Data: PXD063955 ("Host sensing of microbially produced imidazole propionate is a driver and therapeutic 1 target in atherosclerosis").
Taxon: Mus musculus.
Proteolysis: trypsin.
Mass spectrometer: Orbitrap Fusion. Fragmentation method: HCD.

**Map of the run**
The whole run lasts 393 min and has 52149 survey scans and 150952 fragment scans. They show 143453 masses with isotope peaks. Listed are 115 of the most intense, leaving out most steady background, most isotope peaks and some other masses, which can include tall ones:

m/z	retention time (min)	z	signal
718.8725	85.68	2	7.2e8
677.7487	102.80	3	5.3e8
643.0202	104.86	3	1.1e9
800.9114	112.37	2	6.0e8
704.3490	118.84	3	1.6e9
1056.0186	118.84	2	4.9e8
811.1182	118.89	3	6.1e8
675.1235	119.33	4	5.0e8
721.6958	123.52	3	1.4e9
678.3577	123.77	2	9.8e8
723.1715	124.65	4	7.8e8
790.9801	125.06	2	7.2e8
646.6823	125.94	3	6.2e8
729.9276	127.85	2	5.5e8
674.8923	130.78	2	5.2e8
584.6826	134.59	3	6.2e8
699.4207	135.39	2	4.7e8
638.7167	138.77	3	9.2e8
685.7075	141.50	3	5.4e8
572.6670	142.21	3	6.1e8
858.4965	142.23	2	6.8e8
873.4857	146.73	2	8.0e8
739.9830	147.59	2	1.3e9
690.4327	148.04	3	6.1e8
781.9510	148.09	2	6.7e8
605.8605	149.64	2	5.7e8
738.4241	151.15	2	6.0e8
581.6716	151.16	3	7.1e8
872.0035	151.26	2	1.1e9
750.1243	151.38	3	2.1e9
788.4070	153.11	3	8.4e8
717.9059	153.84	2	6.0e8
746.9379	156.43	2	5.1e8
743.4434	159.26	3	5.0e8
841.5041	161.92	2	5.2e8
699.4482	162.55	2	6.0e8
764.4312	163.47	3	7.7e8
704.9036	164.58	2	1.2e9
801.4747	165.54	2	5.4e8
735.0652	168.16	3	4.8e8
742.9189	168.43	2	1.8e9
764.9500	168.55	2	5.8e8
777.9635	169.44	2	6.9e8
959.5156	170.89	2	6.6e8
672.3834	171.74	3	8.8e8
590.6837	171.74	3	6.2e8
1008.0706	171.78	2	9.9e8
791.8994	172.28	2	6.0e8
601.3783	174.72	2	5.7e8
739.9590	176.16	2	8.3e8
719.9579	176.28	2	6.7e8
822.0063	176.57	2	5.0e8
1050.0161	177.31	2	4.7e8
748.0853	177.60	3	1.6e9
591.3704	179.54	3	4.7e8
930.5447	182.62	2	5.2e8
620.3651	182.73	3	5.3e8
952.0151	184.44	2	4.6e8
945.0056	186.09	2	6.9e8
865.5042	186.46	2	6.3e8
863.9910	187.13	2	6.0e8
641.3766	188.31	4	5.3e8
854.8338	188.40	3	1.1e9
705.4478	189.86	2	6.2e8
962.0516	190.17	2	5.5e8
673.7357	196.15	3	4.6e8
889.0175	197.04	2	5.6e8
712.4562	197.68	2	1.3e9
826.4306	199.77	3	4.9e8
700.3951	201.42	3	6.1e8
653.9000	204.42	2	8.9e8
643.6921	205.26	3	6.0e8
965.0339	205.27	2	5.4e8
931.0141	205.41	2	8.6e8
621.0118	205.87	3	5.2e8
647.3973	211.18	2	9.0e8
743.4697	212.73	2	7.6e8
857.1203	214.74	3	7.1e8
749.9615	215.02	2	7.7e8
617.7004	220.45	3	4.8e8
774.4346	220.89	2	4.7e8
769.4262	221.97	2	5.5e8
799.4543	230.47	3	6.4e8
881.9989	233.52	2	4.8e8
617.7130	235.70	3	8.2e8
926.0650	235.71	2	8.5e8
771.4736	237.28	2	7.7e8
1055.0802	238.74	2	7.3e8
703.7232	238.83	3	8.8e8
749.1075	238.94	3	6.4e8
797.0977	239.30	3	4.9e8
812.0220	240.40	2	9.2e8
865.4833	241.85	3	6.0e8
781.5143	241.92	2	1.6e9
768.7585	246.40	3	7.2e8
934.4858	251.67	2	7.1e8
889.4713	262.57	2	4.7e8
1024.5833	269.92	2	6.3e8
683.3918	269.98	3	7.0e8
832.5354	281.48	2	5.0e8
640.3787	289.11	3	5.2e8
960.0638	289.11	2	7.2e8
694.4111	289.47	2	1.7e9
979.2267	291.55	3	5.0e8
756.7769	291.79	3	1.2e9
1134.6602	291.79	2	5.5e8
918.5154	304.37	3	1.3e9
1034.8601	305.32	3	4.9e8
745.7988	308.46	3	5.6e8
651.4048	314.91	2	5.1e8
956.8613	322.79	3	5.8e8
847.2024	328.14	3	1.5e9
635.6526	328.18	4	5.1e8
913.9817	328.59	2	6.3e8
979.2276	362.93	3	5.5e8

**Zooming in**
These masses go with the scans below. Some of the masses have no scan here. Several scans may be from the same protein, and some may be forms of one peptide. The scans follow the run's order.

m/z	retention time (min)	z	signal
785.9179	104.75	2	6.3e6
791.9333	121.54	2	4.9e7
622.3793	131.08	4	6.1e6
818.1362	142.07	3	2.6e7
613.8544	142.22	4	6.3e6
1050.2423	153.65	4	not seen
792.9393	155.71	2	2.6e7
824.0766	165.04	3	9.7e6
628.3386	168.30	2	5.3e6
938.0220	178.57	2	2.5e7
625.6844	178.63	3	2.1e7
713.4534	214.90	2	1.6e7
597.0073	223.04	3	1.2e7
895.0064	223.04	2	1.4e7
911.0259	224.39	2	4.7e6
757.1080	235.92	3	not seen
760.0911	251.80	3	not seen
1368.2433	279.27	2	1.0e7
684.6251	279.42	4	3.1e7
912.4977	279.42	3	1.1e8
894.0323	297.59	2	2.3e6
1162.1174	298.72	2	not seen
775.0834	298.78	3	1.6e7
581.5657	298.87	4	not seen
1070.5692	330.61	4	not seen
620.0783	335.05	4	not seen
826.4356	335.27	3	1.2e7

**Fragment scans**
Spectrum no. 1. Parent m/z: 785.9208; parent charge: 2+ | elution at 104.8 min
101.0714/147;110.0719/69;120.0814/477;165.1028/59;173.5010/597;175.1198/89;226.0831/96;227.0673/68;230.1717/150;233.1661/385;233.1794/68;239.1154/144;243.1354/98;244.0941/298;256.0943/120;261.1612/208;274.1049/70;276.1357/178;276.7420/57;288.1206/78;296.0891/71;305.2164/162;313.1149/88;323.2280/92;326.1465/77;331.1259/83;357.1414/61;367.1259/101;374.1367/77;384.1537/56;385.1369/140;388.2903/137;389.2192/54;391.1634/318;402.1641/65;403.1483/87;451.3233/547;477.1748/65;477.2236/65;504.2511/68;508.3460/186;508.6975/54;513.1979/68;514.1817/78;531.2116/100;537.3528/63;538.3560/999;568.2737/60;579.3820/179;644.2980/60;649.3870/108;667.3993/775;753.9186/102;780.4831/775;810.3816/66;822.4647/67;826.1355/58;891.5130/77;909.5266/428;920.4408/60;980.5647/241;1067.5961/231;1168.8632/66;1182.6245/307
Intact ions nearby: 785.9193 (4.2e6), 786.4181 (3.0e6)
Call: IFQDSAELESK(+304.21), 99%
Source protein: Ribonucleoside-diphosphate reductase subunit M2 (Rrm2, P11157)
Fragment assignments:
451.3233: y1
538.3560: y2
667.3993: y3
780.4831: y4
909.5266: y5
980.5647: y6
1067.5961: y7
1182.6245: y8
261.1612: b2
389.2192: b3
504.2511: b4
649.3870: y3-H2O
891.5130: y5-H2O
233.1661: a2
243.1354: internal EL
244.0941: internal QD
256.0943: internal DSA-H2O
274.1049: internal DSA
276.1357: internal FQ
288.1206: internal SAE
313.1149: internal QDS-H2O
331.1259: internal QDS
391.1634: internal FQD
402.1641: internal QDSA
403.1483: internal DSAE
101.0714: imm(Q)
120.0814: imm(F)
305.2164: cleaved tag

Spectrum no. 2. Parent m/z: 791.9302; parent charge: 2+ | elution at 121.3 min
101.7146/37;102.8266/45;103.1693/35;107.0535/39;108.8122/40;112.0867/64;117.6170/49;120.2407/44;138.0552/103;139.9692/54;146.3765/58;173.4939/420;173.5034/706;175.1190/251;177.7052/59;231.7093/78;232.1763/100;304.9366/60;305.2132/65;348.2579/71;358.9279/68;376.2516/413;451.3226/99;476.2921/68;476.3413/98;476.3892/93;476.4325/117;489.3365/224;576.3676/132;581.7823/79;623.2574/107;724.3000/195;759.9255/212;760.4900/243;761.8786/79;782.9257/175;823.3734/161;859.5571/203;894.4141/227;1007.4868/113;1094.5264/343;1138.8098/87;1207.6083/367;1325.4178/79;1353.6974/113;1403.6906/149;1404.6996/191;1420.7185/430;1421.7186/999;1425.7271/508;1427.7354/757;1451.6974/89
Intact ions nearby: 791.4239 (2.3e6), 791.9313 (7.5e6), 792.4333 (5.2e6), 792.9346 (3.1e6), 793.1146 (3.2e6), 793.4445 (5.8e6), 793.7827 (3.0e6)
Call: (+304.21)-ALSIAVTGSGSC(+57.02)R, 99%
Source protein: Dystroglycan 1 (Dag1, Q62165)
Fragment assignments:
175.1190: y1
623.2574: y6
724.3000: y7
823.3734: y8
894.4141: y9
1007.4868: y10
1094.5264: y11
1207.6083: y12
376.2516: b1
489.3365: b2
576.3676: b3
760.4900: b5
859.5571: b6
348.2579: a1
782.9257: p-H2O++
112.0867: imm(R-NH3)
305.2132: cleaved tag

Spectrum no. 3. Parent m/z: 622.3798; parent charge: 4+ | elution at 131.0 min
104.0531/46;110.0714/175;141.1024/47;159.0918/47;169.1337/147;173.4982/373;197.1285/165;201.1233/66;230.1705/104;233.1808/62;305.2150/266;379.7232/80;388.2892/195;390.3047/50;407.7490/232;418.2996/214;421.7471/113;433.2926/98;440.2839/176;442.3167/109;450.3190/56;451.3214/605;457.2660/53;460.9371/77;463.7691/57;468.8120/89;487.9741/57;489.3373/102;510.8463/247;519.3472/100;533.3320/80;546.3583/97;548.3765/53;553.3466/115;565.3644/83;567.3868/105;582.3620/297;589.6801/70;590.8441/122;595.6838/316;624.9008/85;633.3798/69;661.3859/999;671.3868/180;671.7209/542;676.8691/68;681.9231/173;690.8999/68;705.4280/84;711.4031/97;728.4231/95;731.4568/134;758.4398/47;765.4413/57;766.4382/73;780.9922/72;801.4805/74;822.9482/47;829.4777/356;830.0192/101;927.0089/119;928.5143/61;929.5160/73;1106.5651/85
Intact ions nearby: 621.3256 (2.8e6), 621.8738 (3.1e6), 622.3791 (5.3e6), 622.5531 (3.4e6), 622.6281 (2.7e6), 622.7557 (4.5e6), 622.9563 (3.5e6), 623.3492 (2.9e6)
Call: (+304.21)-LAGDPAPVVNDIHK(+304.21)K(+304.21), 99%
Source protein: Dystroglycan 1 (Dag1, Q62165)
Fragment assignments:
451.3214: y1
442.3167: y2++
510.8463: y3++
567.3868: y4++
624.9008: y5++
681.9231: y6++
731.4568: y7++
487.9741: y7+++
780.9922: y8++
553.3466: y9+++
418.2996: b1
489.3373: b2
546.3583: b3
661.3859: b4
758.4398: b5
829.4777: b6
390.3047: a1
801.4805: a6
169.1337: internal PV-CO
197.1285: internal PV
110.0714: imm(H)
305.2150: cleaved tag

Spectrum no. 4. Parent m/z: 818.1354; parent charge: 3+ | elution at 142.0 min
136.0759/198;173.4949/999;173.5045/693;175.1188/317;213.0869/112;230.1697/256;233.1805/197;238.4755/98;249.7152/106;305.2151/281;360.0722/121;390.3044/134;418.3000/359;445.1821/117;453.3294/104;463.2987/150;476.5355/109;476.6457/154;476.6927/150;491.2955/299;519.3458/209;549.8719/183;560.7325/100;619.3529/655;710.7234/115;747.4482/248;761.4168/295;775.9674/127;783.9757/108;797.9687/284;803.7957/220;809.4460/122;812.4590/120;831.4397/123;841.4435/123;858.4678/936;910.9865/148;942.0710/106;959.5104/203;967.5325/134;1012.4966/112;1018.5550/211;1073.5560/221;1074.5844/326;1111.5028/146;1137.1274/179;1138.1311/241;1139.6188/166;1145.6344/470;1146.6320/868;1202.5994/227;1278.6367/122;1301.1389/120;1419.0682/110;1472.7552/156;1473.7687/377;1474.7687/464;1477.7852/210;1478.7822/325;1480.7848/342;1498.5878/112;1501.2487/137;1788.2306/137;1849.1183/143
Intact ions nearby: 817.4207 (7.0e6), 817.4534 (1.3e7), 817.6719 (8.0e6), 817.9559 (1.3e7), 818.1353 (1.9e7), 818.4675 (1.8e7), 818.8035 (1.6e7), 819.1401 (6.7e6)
Call: (+304.21)-LTLADK(+304.21)ENTPPTLSSTR, 99%
Source protein: Ribonucleoside-diphosphate reductase subunit M2 (Rrm2, P11157)
Fragment assignments:
175.1188: y1
761.4168: y7
858.4678: y8
959.5104: y9
1073.5560: y10
1202.5994: y11
910.9865: y14++
967.5325: y15++
418.3000: b1
519.3458: b2
747.4482: b8++
797.9687: b9++
841.4435: y8-NH3
809.4460: y12-NH3++
390.3044: a1
812.4590: p-NH3+++
305.2151: cleaved tag

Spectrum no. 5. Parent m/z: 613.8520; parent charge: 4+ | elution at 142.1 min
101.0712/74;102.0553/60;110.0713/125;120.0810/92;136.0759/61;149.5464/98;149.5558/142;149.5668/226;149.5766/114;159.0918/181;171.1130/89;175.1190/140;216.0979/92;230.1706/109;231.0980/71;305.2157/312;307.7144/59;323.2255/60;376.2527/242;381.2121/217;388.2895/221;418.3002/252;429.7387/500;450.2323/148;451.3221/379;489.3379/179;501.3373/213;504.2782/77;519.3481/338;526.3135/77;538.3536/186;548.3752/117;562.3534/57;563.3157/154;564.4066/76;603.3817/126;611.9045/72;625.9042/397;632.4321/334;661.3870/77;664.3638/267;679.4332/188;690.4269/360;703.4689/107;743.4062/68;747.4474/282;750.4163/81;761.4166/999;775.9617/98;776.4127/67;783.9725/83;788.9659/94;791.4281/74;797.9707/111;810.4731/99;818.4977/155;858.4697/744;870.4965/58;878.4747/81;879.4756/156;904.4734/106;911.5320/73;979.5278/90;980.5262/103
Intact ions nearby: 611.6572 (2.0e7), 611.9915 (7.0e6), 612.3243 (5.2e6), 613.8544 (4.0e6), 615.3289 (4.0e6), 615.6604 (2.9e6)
Same neutral mass as scan 4, in a different charge state and at about the same time. Shared peaks include that scan's b1, b2, b8++, b9++, y1, y7 and y8.
Call: (+304.21)-LTLADK(+304.21)ENTPPTLSSTR, 99%
Source protein: Ribonucleoside-diphosphate reductase subunit M2 (Rrm2, P11157)
Fragment assignments:
175.1190: y1
450.2323: y4
563.3157: y5
664.3638: y6
761.4166: y7
381.2121: y7++
858.4697: y8
429.7387: y8++
418.3002: b1
519.3481: b2
632.4321: b3
703.4689: b4
818.4977: b5
625.9042: b6++
690.4269: b7++
747.4474: b8++
797.9707: b9++
743.4062: y7-H2O
501.3373: b2-H2O
788.9659: b9-H2O++
216.0979: internal NT
562.3534: internal K(+304.21)E
791.4281: internal DK(+304.21)EN
102.0553: imm(E)
305.2157: cleaved tag
Further peaks fit a co-eluting peptide: (+304.21)-AINQQTGAFVEISR, 3+, precursor 613.34. Ions: b2 489.3379, y4 504.2782, b3 603.3817, y6 750.4163, y8 878.4747, y9 979.5278

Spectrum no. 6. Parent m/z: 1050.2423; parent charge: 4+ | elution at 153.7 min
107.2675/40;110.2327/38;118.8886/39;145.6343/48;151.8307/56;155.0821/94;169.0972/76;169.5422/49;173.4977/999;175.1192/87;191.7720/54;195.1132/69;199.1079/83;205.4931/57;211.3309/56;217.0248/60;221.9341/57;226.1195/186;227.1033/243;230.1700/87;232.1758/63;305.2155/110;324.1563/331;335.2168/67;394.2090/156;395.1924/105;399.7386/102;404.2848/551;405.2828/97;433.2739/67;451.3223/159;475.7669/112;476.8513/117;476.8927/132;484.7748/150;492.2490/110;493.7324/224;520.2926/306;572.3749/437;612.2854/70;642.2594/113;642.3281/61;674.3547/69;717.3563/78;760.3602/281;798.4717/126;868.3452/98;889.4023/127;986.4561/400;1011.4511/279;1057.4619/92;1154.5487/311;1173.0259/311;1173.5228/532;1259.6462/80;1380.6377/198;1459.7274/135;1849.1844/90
Call: (+304.21)-VPAPESTASDEAPGAPAPPEPPESC(+57.02)APEPAPEGPSQSER at M+1, 90%
Source protein: Matrix-remodeling-associated protein 7 (Mxra7, Q9CZH7)
Fragment assignments:
175.1192: y1
760.3602: y7
889.4023: y8
986.4561: y9
493.7324: y9++
1154.5487: y11
1380.6377: y13
1011.4511: y19++
1173.0259: y22++
404.2848: b1
572.3749: b3
798.4717: b5
1259.6462: b10
1459.7274: b12
226.1195: internal APG
324.1563: internal PPE
394.2090: internal PGAPA
395.1924: internal PAPE
492.2490: internal PAPPE
642.2594: internal PPESC(+57.02)A
305.2155: cleaved tag
1173.5228: y22++ iso1

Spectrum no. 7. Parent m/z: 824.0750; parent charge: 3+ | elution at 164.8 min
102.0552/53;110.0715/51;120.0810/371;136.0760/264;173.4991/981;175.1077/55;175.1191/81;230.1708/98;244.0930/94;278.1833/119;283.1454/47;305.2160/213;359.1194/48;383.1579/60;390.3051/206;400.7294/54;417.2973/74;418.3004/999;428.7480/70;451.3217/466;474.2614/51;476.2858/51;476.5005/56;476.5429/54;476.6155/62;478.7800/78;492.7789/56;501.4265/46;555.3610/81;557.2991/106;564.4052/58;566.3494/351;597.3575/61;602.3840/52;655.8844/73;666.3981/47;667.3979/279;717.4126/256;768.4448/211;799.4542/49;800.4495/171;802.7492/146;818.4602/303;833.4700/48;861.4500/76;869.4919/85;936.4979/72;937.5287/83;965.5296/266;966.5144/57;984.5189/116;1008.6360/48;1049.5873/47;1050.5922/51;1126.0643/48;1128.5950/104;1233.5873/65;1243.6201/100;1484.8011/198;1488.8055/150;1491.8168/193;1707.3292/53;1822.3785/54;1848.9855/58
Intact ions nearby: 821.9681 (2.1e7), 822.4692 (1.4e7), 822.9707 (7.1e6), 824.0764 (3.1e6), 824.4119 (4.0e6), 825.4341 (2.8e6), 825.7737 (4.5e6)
Call: (+304.21)-IPSDTFYDNEDTTTDK(+304.21), 99%
Source protein: Dystroglycan 1 (Dag1, Q62165)
Fragment assignments:
451.3217: y1
566.3494: y2
667.3979: y3
768.4448: y4
869.4919: y5
984.5189: y6
418.3004: b1
602.3840: b3
717.4126: b4
818.4602: b5
965.5296: b6
1128.5950: b7
1243.6201: b8
966.5144: y6-H2O
800.4495: b5-H2O
390.3051: a1
937.5287: a6
244.0930: internal NE
359.1194: internal DNE
102.0552: imm(E)
120.0810: imm(F)
136.0760: imm(Y)
305.2160: cleaved tag

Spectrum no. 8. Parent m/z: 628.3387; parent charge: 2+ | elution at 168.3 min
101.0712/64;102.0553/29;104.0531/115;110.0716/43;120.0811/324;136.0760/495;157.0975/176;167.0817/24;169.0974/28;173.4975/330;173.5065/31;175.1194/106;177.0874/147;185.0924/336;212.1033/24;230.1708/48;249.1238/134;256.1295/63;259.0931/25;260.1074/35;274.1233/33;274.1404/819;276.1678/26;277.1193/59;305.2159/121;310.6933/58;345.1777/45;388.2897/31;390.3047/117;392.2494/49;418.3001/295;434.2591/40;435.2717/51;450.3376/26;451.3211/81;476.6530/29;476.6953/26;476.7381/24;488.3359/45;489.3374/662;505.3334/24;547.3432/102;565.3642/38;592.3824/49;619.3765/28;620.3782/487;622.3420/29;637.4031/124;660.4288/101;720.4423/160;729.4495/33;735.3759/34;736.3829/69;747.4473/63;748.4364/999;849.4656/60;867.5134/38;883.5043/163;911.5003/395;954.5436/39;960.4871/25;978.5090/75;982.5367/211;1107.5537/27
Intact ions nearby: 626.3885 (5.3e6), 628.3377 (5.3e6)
Call: (+304.21)-LAMQYAPSA, 99%
Source protein: Coatomer subunit epsilon (Cope, O89079)
Fragment assignments:
177.0874: y2
274.1404: y3
345.1777: y4
418.3001: b1
489.3374: b2
620.3782: b3
748.4364: b4
911.5003: b5
982.5367: b6
256.1295: y3-H2O
390.3047: a1
592.3824: a3
720.4423: a4
883.5043: a5
954.5436: a6
157.0975: internal PS-CO
167.0817: internal PS-H2O
169.0974: internal AP
185.0924: internal PS
260.1074: internal MQ
101.0712: imm(Q)
104.0531: imm(M)
136.0760: imm(Y)
305.2159: cleaved tag

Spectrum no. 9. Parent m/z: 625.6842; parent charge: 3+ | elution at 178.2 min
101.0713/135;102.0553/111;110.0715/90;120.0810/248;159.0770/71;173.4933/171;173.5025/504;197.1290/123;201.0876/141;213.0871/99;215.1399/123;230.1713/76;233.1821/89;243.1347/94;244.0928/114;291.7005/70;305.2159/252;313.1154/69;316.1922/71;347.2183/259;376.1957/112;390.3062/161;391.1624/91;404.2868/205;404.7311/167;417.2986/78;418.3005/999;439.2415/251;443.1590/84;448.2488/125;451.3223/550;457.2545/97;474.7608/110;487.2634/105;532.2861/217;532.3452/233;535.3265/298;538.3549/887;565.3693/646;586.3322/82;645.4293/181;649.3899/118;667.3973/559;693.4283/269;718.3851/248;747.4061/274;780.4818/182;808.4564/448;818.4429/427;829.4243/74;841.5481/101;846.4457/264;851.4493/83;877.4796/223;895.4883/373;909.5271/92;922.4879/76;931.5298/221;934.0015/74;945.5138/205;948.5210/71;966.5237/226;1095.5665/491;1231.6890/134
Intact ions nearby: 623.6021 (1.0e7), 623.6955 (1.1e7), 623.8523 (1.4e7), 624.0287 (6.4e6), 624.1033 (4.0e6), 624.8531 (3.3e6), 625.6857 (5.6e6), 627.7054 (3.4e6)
Against scan 1, this peptide measures about 304.20 Da heavier. The peaks in common include that scan's y1, y2, y3, y4 and y5. Shifted by that mass: scan 1's b2 to 565.3693, b3 to 693.4283, b4 to 808.4564.
Call: (+304.21)-IFQDSAELESK(+304.21), 99%
Source protein: Ribonucleoside-diphosphate reductase subunit M2 (Rrm2, P11157)
Fragment assignments:
451.3223: y1
538.3549: y2
667.3973: y3
780.4818: y4
909.5271: y5
418.3005: b1
565.3693: b2
693.4283: b3
808.4564: b4
895.4883: b5
966.5237: b6
1095.5665: b7
649.3899: y3-H2O
877.4796: b5-H2O
948.5210: b6-H2O
390.3062: a1
159.0770: internal SA
201.0876: internal AE
215.1399: internal EL-CO
243.1347: internal EL
244.0928: internal QD
391.1624: internal FQD
101.0713: imm(Q)
102.0553: imm(E)
120.0810: imm(F)
305.2159: cleaved tag

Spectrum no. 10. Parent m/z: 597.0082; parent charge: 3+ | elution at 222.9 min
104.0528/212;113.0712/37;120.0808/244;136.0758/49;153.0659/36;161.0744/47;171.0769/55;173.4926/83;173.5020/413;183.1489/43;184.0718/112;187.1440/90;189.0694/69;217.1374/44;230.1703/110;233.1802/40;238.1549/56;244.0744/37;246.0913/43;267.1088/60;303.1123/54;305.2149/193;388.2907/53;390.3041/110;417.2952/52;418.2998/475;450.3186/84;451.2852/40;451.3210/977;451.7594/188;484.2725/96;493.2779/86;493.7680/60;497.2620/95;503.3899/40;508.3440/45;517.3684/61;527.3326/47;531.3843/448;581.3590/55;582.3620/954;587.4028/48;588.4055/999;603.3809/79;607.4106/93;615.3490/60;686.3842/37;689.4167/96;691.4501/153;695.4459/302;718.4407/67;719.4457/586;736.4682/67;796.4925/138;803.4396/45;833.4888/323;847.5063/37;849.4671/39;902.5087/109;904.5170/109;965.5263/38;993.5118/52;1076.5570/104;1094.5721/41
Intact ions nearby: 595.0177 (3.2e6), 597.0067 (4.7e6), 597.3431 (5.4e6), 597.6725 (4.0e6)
Call: (+304.21)-LIGMNC(+57.02)TLMK(+304.21), 99%
Source protein: Ribonucleoside-diphosphate reductase subunit M2 (Rrm2, P11157)
Fragment assignments:
451.3210: y1
582.3620: y2
695.4459: y3
796.4925: y4
418.2998: b1
531.3843: b2
588.4055: b3
719.4457: b4
833.4888: b5
993.5118: b6
1094.5721: b7
1076.5570: b7-H2O
390.3041: a1
503.3899: a2
691.4501: a4
965.5263: a6
161.0744: internal GM-CO
189.0694: internal GM
246.0913: internal MN
303.1123: internal GMN
104.0528: imm(M)
305.2149: cleaved tag

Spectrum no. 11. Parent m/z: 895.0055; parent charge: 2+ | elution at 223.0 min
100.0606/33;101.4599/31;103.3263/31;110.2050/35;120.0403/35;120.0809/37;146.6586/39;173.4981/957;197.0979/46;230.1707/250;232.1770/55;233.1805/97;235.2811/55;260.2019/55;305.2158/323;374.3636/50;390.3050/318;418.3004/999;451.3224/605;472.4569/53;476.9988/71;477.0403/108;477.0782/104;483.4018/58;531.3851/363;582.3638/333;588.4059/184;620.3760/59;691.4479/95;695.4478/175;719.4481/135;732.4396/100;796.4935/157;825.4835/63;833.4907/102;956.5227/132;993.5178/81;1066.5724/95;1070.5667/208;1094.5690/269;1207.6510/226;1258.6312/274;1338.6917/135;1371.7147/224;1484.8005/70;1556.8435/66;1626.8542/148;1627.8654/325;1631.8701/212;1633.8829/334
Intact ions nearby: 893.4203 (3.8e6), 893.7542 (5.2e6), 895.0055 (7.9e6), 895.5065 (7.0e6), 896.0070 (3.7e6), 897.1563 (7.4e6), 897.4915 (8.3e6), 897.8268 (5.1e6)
Same neutral mass as scan 10, in a different charge state and at about the same time. Shared peaks include that scan's b4, b5, b6, b7, y1, y2, y3 and y4.
Call: (+304.21)-LIGMNC(+57.02)TLMK(+304.21), 99%
Source protein: Ribonucleoside-diphosphate reductase subunit M2 (Rrm2, P11157)
Fragment assignments:
451.3224: y1
582.3638: y2
695.4478: y3
796.4935: y4
956.5227: y5
1070.5667: y6
1258.6312: y8
1371.7147: y9
418.3004: b1
531.3851: b2
588.4059: b3
719.4481: b4
833.4907: b5
993.5178: b6
1094.5690: b7
1207.6510: b8
1338.6917: b9
390.3050: a1
691.4479: a4
1066.5724: a7
305.2158: cleaved tag

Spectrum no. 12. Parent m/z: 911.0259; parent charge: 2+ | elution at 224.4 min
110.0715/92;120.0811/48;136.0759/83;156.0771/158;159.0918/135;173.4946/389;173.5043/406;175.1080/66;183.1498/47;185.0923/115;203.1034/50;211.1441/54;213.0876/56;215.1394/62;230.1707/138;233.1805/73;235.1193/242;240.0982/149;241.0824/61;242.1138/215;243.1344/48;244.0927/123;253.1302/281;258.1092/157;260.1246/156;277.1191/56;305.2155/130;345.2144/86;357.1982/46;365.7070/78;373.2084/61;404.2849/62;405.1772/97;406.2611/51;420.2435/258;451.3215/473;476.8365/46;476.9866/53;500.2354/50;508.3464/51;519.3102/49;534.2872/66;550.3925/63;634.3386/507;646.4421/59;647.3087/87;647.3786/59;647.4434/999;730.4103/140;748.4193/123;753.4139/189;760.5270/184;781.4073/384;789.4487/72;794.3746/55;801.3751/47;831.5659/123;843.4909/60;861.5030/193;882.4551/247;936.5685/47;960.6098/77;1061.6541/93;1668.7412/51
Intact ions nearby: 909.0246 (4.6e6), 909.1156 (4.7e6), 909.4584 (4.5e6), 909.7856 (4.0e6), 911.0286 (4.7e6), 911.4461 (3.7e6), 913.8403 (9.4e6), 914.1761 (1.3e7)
Call: IEQEFLTEALPVK(+304.21), 99%
Source protein: Ribonucleoside-diphosphate reductase subunit M2 (Rrm2, P11157)
Fragment assignments:
451.3215: y1
550.3925: y2
647.4434: y3
760.5270: y4
831.5659: y5
960.6098: y6
1061.6541: y7
243.1344: b2
500.2354: b4
647.3087: b5
215.1394: a2
405.1772: internal QEF
120.0811: imm(F)
305.2155: cleaved tag

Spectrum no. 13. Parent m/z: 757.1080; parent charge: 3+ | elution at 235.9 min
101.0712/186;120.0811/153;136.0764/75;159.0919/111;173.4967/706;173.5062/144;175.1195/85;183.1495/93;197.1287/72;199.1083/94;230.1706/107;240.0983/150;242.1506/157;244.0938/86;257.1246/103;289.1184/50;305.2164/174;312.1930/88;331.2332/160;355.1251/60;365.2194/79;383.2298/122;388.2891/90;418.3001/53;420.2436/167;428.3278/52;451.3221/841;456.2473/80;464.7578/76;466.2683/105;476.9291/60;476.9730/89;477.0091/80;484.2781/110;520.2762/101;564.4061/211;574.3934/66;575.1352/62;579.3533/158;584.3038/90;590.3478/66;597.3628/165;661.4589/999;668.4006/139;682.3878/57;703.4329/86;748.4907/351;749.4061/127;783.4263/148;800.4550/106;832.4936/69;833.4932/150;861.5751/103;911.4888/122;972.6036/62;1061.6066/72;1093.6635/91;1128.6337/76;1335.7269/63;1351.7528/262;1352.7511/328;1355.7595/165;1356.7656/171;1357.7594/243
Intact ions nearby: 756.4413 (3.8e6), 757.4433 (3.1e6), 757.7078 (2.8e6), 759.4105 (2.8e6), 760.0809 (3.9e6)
Call: TPLATIADQQQLQLSPLK(+304.21), 99%
Source protein: Ribonucleoside-diphosphate reductase subunit M2 (Rrm2, P11157)
Fragment assignments:
451.3221: y1
564.4061: y2
661.4589: y3
331.2332: y3++
748.4907: y4
861.5751: y5
199.1083: b2
312.1930: b3
383.2298: b4
484.2781: b5
597.3628: b6
668.4006: b7
783.4263: b8
911.4888: b9
972.6036: y6-NH3
365.2194: b4-H2O
466.2683: b5-H2O
579.3533: b6-H2O
242.1506: internal QL
244.0938: internal DQ
257.1246: internal QQ
101.0712: imm(Q)
305.2164: cleaved tag

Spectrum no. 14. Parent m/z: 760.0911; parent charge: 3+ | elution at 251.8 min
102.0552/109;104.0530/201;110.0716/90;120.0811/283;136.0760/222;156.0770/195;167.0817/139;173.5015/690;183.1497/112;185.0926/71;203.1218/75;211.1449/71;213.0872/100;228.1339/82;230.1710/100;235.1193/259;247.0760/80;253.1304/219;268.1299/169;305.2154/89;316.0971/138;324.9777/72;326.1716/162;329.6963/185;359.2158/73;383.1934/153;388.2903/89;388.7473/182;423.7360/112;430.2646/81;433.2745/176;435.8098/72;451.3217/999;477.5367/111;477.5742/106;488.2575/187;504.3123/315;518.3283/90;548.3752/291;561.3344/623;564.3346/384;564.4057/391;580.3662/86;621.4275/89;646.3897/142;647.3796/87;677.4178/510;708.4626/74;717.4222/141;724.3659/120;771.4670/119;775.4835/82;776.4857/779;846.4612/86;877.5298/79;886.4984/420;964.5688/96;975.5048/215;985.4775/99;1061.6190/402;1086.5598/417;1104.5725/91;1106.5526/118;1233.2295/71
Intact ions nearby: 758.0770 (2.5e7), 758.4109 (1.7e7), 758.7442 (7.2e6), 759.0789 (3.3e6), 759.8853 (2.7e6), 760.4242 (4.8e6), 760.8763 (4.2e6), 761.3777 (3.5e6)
Call: (+304.21)-GAAGPLDMSLPSTPDIK(+304.21), 99%
Source protein: Cyclic AMP-dependent transcription factor ATF-7 (Atf7, Q8R0S1)
Fragment assignments:
451.3217: y1
564.4057: y2
776.4857: y4
388.7473: y4++
877.5298: y5
964.5688: y6
1061.6190: y7
433.2745: b2
504.3123: b3
561.3344: b4
771.4670: b6
886.4984: b7
1104.5725: b9
430.2646: y5-H2O++
1086.5598: b9-H2O
167.0817: internal PS-H2O
183.1497: internal PL-CO
185.0926: internal PS
211.1449: internal PL
213.0872: internal PD
247.0760: internal DM
326.1716: internal PLD
383.1934: internal GPLD
104.0530: imm(M)
305.2154: cleaved tag

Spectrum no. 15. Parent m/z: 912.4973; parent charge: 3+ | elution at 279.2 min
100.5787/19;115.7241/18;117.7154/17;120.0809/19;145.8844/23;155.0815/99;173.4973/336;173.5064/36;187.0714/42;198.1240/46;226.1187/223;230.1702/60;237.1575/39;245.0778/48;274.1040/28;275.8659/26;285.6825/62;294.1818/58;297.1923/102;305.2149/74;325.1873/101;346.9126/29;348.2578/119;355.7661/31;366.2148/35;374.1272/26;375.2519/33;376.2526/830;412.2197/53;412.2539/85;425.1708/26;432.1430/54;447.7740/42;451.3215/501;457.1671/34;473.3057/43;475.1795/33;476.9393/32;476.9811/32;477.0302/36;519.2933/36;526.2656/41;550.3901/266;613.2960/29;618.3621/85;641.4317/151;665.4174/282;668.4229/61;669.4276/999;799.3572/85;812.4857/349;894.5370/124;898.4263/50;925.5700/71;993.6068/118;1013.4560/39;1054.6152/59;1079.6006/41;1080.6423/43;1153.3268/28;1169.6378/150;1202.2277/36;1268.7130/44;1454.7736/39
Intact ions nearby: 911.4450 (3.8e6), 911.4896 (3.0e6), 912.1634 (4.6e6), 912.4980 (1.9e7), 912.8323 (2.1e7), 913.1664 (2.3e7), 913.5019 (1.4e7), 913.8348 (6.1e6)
Call: (+304.21)-APPVPGAVSGGSGEVDELFDVK(+304.21), 99%
Source protein: Coatomer subunit epsilon (Cope, O89079)
Fragment assignments:
451.3215: y1
550.3901: y2
665.4174: y3
812.4857: y4
925.5700: y5
1054.6152: y6
1169.6378: y7
1268.7130: y8
1454.7736: y10
376.2526: b1
473.3057: b2
669.4276: b4
894.5370: b7
993.6068: b8
1080.6423: b9
519.2933: y6-NH3++
348.2578: a1
641.4317: a4
155.0815: internal PG
187.0714: internal GE
226.1187: internal PGA
245.0778: internal DE
274.1040: internal SGE
294.1818: internal PPV
325.1873: internal VPGA
412.2197: internal PGAVS
120.0809: imm(F)
305.2149: cleaved tag

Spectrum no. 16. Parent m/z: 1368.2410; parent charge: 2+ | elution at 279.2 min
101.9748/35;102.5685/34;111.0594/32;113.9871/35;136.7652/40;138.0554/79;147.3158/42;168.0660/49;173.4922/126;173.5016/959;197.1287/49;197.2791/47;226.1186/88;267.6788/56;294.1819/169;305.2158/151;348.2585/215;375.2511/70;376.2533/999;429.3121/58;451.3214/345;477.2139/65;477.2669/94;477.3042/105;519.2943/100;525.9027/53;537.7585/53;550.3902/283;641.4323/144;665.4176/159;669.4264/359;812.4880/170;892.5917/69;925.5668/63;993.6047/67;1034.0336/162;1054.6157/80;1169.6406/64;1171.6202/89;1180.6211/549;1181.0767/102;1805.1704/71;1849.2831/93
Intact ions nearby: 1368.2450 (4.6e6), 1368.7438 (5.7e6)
Same neutral mass as scan 15, in a different charge state and at about the same time. Shared peaks include scan 15's b8, y1, y2, y3, y4, y5, y6 and y7.
Call: (+304.21)-APPVPGAVSGGSGEVDELFDVK(+304.21), 90%
Source protein: Coatomer subunit epsilon (Cope, O89079)
Fragment assignments:
451.3214: y1
550.3902: y2
665.4176: y3
812.4880: y4
925.5668: y5
1054.6157: y6
1169.6406: y7
1034.0336: y18++
1180.6211: y21++
376.2533: b1
669.4264: b4
993.6047: b8
1171.6202: y21-H2O++
348.2585: a1
641.4323: a4
197.1287: internal PV
226.1186: internal PGA
294.1819: internal PPV
519.2943: internal PPVPGA
305.2158: cleaved tag

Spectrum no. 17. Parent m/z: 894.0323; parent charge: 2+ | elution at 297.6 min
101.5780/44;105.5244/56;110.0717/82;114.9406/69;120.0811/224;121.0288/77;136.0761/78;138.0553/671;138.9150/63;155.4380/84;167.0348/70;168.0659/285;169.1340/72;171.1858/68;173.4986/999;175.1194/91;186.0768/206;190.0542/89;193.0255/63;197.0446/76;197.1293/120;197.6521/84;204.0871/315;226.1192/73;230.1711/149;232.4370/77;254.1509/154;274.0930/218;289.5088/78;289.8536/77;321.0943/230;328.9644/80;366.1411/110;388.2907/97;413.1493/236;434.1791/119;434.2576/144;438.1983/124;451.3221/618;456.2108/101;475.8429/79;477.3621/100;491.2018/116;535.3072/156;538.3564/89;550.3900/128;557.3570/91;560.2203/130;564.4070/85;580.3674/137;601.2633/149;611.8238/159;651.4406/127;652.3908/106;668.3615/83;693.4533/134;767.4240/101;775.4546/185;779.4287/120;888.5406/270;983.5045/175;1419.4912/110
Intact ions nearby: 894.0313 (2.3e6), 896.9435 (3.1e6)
Call: (+304.21)-ETPFPLFSIK(+304.21), 85%
Source protein: PHD and RING finger domain-containing protein 1 (Phrf1, A6H619)
Fragment assignments:
451.3221: y1
564.4070: y2
651.4406: y3
434.2576: b1
535.3072: b2
779.4287: b4
120.0811: imm(F)

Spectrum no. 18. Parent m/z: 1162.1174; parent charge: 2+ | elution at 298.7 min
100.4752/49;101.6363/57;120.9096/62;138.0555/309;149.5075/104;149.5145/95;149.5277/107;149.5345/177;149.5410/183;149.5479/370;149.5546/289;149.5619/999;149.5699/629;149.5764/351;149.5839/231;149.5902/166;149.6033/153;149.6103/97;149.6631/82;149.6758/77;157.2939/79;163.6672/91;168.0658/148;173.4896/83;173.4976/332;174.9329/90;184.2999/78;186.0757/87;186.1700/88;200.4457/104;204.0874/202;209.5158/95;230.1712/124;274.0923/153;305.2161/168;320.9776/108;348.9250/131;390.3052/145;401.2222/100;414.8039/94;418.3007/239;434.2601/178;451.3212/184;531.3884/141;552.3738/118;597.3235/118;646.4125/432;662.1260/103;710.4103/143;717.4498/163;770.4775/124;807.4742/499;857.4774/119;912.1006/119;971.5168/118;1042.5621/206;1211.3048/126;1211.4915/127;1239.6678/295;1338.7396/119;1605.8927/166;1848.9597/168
Call: (+304.21)-EYLFNAIETMPC(+57.02)VK(+304.21), 90%
Source protein: Ribonucleoside-diphosphate reductase subunit M2 (Rrm2, P11157)
Fragment assignments:
451.3212: y1
807.4742: y4
434.2601: b1
597.3235: b2
710.4103: b3
857.4774: b4
971.5168: b5
1042.5621: b6
305.2161: cleaved tag
Further peaks fit a co-eluting peptide: (+304.21)-LLDAPGIVPGPNSEVGTILR, 2+, precursor 1161.67. Ions: b2 531.3884, b3 646.4125, b4 717.4498, y12 1239.6678, y13 1338.7396

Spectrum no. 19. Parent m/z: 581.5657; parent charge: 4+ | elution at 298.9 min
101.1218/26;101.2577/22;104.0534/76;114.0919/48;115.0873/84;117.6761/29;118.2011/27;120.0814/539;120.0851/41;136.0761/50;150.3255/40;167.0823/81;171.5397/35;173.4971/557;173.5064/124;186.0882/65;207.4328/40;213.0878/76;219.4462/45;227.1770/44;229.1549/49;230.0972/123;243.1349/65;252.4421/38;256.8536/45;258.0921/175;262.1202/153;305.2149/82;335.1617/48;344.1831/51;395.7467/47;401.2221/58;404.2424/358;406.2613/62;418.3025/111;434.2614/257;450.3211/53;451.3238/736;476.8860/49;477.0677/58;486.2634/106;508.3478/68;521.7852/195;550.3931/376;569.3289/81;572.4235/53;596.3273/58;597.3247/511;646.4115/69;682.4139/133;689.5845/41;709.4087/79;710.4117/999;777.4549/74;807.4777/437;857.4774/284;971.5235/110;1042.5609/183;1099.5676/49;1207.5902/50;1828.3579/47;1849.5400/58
Same neutral mass as scan 18, at another charge and at about the same time. The peaks in common include scan 18's b1, b2, b3, b4, b5, b6, y1 and y4.
Call: (+304.21)-EYLFNAIETMPC(+57.02)VK(+304.21), 99%
Source protein: Ribonucleoside-diphosphate reductase subunit M2 (Rrm2, P11157)
Fragment assignments:
451.3238: y1
550.3931: y2
807.4777: y4
404.2424: y4++
434.2614: b1
597.3247: b2
710.4117: b3
857.4774: b4
971.5235: b5
1042.5609: b6
406.2613: a1
569.3289: a2
682.4139: a3
186.0882: internal NA
230.0972: internal PC(+57.02)-CO
243.1349: internal IE
258.0921: internal PC(+57.02)
262.1202: internal FN
344.1831: internal IET
104.0534: imm(M)
120.0814: imm(F)
136.0761: imm(Y)
305.2149: cleaved tag

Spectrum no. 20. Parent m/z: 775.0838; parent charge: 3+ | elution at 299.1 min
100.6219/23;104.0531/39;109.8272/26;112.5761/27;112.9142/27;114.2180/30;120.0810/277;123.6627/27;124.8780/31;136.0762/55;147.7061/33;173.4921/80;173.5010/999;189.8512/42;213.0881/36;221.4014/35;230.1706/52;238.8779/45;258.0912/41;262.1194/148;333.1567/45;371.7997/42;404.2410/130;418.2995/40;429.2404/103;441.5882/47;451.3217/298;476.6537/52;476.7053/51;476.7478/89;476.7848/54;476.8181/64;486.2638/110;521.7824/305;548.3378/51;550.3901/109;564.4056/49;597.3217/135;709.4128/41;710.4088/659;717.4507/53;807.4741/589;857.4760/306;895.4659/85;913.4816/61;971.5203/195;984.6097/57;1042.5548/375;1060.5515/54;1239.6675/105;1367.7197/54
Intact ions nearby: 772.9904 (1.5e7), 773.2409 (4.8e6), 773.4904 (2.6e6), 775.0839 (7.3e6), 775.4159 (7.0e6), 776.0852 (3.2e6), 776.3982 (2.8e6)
Same neutral mass as scan 19, in a different charge state and at about the same time. Recurring here: scan 19's b3, b4, b5, b6, y1, y2, y4 and y4++.
Call: (+304.21)-EYLFNAIETMPC(+57.02)VK(+304.21), 99%
Source protein: Ribonucleoside-diphosphate reductase subunit M2 (Rrm2, P11157)
Fragment assignments:
451.3217: y1
550.3901: y2
807.4741: y4
404.2410: y4++
597.3217: b2
710.4088: b3
857.4760: b4
971.5203: b5
1042.5548: b6
1367.7197: b9-H2O
258.0912: internal PC(+57.02)
262.1194: internal FN
333.1567: internal FNA
104.0531: imm(M)
120.0810: imm(F)
136.0762: imm(Y)

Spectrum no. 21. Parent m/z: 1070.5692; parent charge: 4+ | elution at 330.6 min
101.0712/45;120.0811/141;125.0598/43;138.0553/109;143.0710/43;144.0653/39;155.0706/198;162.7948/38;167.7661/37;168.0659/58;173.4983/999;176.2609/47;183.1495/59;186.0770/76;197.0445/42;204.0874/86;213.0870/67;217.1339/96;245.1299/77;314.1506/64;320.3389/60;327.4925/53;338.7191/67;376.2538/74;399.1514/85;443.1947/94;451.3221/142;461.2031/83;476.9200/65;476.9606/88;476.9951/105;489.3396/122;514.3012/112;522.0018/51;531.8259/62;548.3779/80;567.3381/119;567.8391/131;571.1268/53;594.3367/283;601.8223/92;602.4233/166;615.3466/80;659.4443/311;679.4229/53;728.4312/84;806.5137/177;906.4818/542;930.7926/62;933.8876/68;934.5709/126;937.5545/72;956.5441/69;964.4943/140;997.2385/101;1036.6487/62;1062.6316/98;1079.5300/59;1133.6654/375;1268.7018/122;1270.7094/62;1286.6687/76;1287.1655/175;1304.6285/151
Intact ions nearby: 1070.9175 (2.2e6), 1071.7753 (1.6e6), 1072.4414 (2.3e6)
Call: (+304.21)-ALIGFQQAPFSELPPPIHVLQESGLPDADPSQPPGAPR at M+1, 85%
Source protein: PHD and RING finger domain-containing protein 1 (Phrf1, A6H619)
Fragment assignments:
594.3367: y6
906.4818: y9
1304.6285: y13
1286.6687: y25++
376.2538: b1
489.3396: b2
602.4233: b3
659.4443: b4
806.5137: b5
934.5709: b6
1062.6316: b7
1133.6654: b8
399.1514: internal PDAD
461.2031: internal PFSE
101.0712: imm(Q)
120.0811: imm(F)
1287.1655: y25++ iso1

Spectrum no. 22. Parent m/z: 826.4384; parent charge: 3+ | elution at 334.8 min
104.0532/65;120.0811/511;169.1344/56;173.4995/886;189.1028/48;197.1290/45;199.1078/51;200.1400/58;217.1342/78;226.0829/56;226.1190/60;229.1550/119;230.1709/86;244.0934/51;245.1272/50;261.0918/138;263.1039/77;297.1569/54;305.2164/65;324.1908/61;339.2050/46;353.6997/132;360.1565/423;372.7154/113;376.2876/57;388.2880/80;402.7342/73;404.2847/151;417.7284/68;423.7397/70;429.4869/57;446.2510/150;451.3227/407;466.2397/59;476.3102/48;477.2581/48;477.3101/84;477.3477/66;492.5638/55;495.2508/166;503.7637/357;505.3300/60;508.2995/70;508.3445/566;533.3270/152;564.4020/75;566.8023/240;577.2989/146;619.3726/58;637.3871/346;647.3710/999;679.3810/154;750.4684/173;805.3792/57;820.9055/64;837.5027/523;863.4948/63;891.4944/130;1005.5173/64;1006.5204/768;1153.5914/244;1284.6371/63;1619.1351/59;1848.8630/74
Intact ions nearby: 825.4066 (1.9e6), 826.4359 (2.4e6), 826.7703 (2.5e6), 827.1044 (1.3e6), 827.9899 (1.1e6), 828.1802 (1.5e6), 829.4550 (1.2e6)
Call: (+304.21)-VENPFDFMENISLEGK(+304.21), 99%
Source protein: Ribonucleoside-diphosphate reductase subunit M2 (Rrm2, P11157)
Fragment assignments:
451.3227: y1
508.3445: y2
637.3871: y3
750.4684: y4
837.5027: y5
404.2847: b1
533.3270: b2
647.3710: b3
891.4944: b5
1006.5204: b6
1153.5914: b7
1284.6371: b8
376.2876: a1
505.3300: a2
619.3726: a3
863.4948: a5
217.1342: internal PF-CO
226.0829: internal EN-H2O
244.0934: internal EN
245.1272: internal PF
261.0918: internal ME
263.1039: internal FD
360.1565: internal PFD
104.0532: imm(M)
120.0811: imm(F)
305.2164: cleaved tag

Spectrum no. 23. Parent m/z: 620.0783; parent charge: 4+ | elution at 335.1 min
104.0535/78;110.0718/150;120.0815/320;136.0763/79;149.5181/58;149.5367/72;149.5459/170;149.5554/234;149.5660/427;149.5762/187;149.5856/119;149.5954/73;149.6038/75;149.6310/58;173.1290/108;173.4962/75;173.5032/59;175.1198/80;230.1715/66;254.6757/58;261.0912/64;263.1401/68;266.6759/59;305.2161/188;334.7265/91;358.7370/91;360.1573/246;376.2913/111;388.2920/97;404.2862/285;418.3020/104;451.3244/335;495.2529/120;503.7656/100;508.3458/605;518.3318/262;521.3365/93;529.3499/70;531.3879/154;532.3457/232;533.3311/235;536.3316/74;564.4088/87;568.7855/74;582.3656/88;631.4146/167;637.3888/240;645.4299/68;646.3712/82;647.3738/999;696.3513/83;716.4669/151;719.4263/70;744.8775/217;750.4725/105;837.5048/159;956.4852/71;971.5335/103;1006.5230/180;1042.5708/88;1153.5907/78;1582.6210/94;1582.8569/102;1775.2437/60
The same neutral mass as scan 22, in a different charge state and at about the same time. The peaks in common include scan 22's b3, b6, b7, y1, y2, y3, y4 and y5.
Call: (+304.21)-VENPFDFMENISLEGK(+304.21), 99%
Source protein: Ribonucleoside-diphosphate reductase subunit M2 (Rrm2, P11157)
Fragment assignments:
451.3244: y1
508.3458: y2
254.6757: y2++
637.3888: y3
750.4725: y4
837.5048: y5
404.2862: b1
533.3311: b2
647.3738: b3
1006.5230: b6
1153.5907: b7
376.2913: a1
360.1573: internal PFD
104.0535: imm(M)
120.0815: imm(F)
305.2161: cleaved tag

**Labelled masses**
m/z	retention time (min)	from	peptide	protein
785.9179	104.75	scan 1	IFQDSAELESK(+304.21)	Rrm2
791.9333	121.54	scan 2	(+304.21)-ALSIAVTGSGSC(+57.02)R	Dag1
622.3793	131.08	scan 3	(+304.21)-LAGDPAPVVNDIHK(+304.21)K(+304.21)	Dag1
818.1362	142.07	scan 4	(+304.21)-LTLADK(+304.21)ENTPPTLSSTR	Rrm2
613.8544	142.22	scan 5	(+304.21)-LTLADK(+304.21)ENTPPTLSSTR	Rrm2
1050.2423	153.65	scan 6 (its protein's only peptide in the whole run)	(+304.21)-VPAPESTASDEAPGAPAPPEPPESC(+57.02)APEPAPEGPSQSER at M+1	Mxra7 (rests on one peptide)
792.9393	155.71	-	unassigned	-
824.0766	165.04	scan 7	(+304.21)-IPSDTFYDNEDTTTDK(+304.21)	Dag1
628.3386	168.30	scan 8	(+304.21)-LAMQYAPSA	Cope
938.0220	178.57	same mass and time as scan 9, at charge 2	(+304.21)-IFQDSAELESK(+304.21)	Rrm2
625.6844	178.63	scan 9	(+304.21)-IFQDSAELESK(+304.21)	Rrm2
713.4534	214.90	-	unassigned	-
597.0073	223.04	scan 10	(+304.21)-LIGMNC(+57.02)TLMK(+304.21)	Rrm2
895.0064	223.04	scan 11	(+304.21)-LIGMNC(+57.02)TLMK(+304.21)	Rrm2
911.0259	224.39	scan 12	IEQEFLTEALPVK(+304.21)	Rrm2
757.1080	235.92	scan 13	TPLATIADQQQLQLSPLK(+304.21)	Rrm2
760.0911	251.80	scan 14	(+304.21)-GAAGPLDMSLPSTPDIK(+304.21)	Atf7
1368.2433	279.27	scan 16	(+304.21)-APPVPGAVSGGSGEVDELFDVK(+304.21)	Cope
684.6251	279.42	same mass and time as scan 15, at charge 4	(+304.21)-APPVPGAVSGGSGEVDELFDVK(+304.21)	Cope
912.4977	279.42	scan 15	(+304.21)-APPVPGAVSGGSGEVDELFDVK(+304.21)	Cope
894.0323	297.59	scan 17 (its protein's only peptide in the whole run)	(+304.21)-ETPFPLFSIK(+304.21)	Phrf1 (rests on one peptide)
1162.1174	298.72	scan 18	(+304.21)-EYLFNAIETMPC(+57.02)VK(+304.21)	Rrm2
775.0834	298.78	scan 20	(+304.21)-EYLFNAIETMPC(+57.02)VK(+304.21)	Rrm2
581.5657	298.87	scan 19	(+304.21)-EYLFNAIETMPC(+57.02)VK(+304.21)	Rrm2
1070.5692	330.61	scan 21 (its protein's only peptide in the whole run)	(+304.21)-ALIGFQQAPFSELPPPIHVLQESGLPDADPSQPPGAPR at M+1	Phrf1 (rests on one peptide)
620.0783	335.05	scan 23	(+304.21)-VENPFDFMENISLEGK(+304.21)	Rrm2
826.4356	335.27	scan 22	(+304.21)-VENPFDFMENISLEGK(+304.21)	Rrm2

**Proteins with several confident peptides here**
- Scans 1, 4, 5, 9, 10, 11, 12, 13, 18, 19, 20, 22 and 23: 7 peptides of Ribonucleoside-diphosphate reductase subunit M2 (Rrm2, P11157). These scans cover residues 6-23, 25-41, 51-61, 192-205, 300-322 and 344-359 of its 390 residues.
- Scans 2, 3 and 7: 3 peptides of Dystroglycan 1 (Dag1, Q62165). These scans cover residues 516-531, 610-624 and 700-712 of its 893 residues.
- Scans 8, 15 and 16: 2 peptides of Coatomer subunit epsilon (Cope, O89079). These scans cover residues 2-23 and 300-308 of its 308 residues.
- Scans 17 and 21: 2 peptides of PHD and RING finger domain-containing protein 1 (Phrf1, A6H619). These scans cover residues 811-820 and 1451-1488 of its 1682 residues.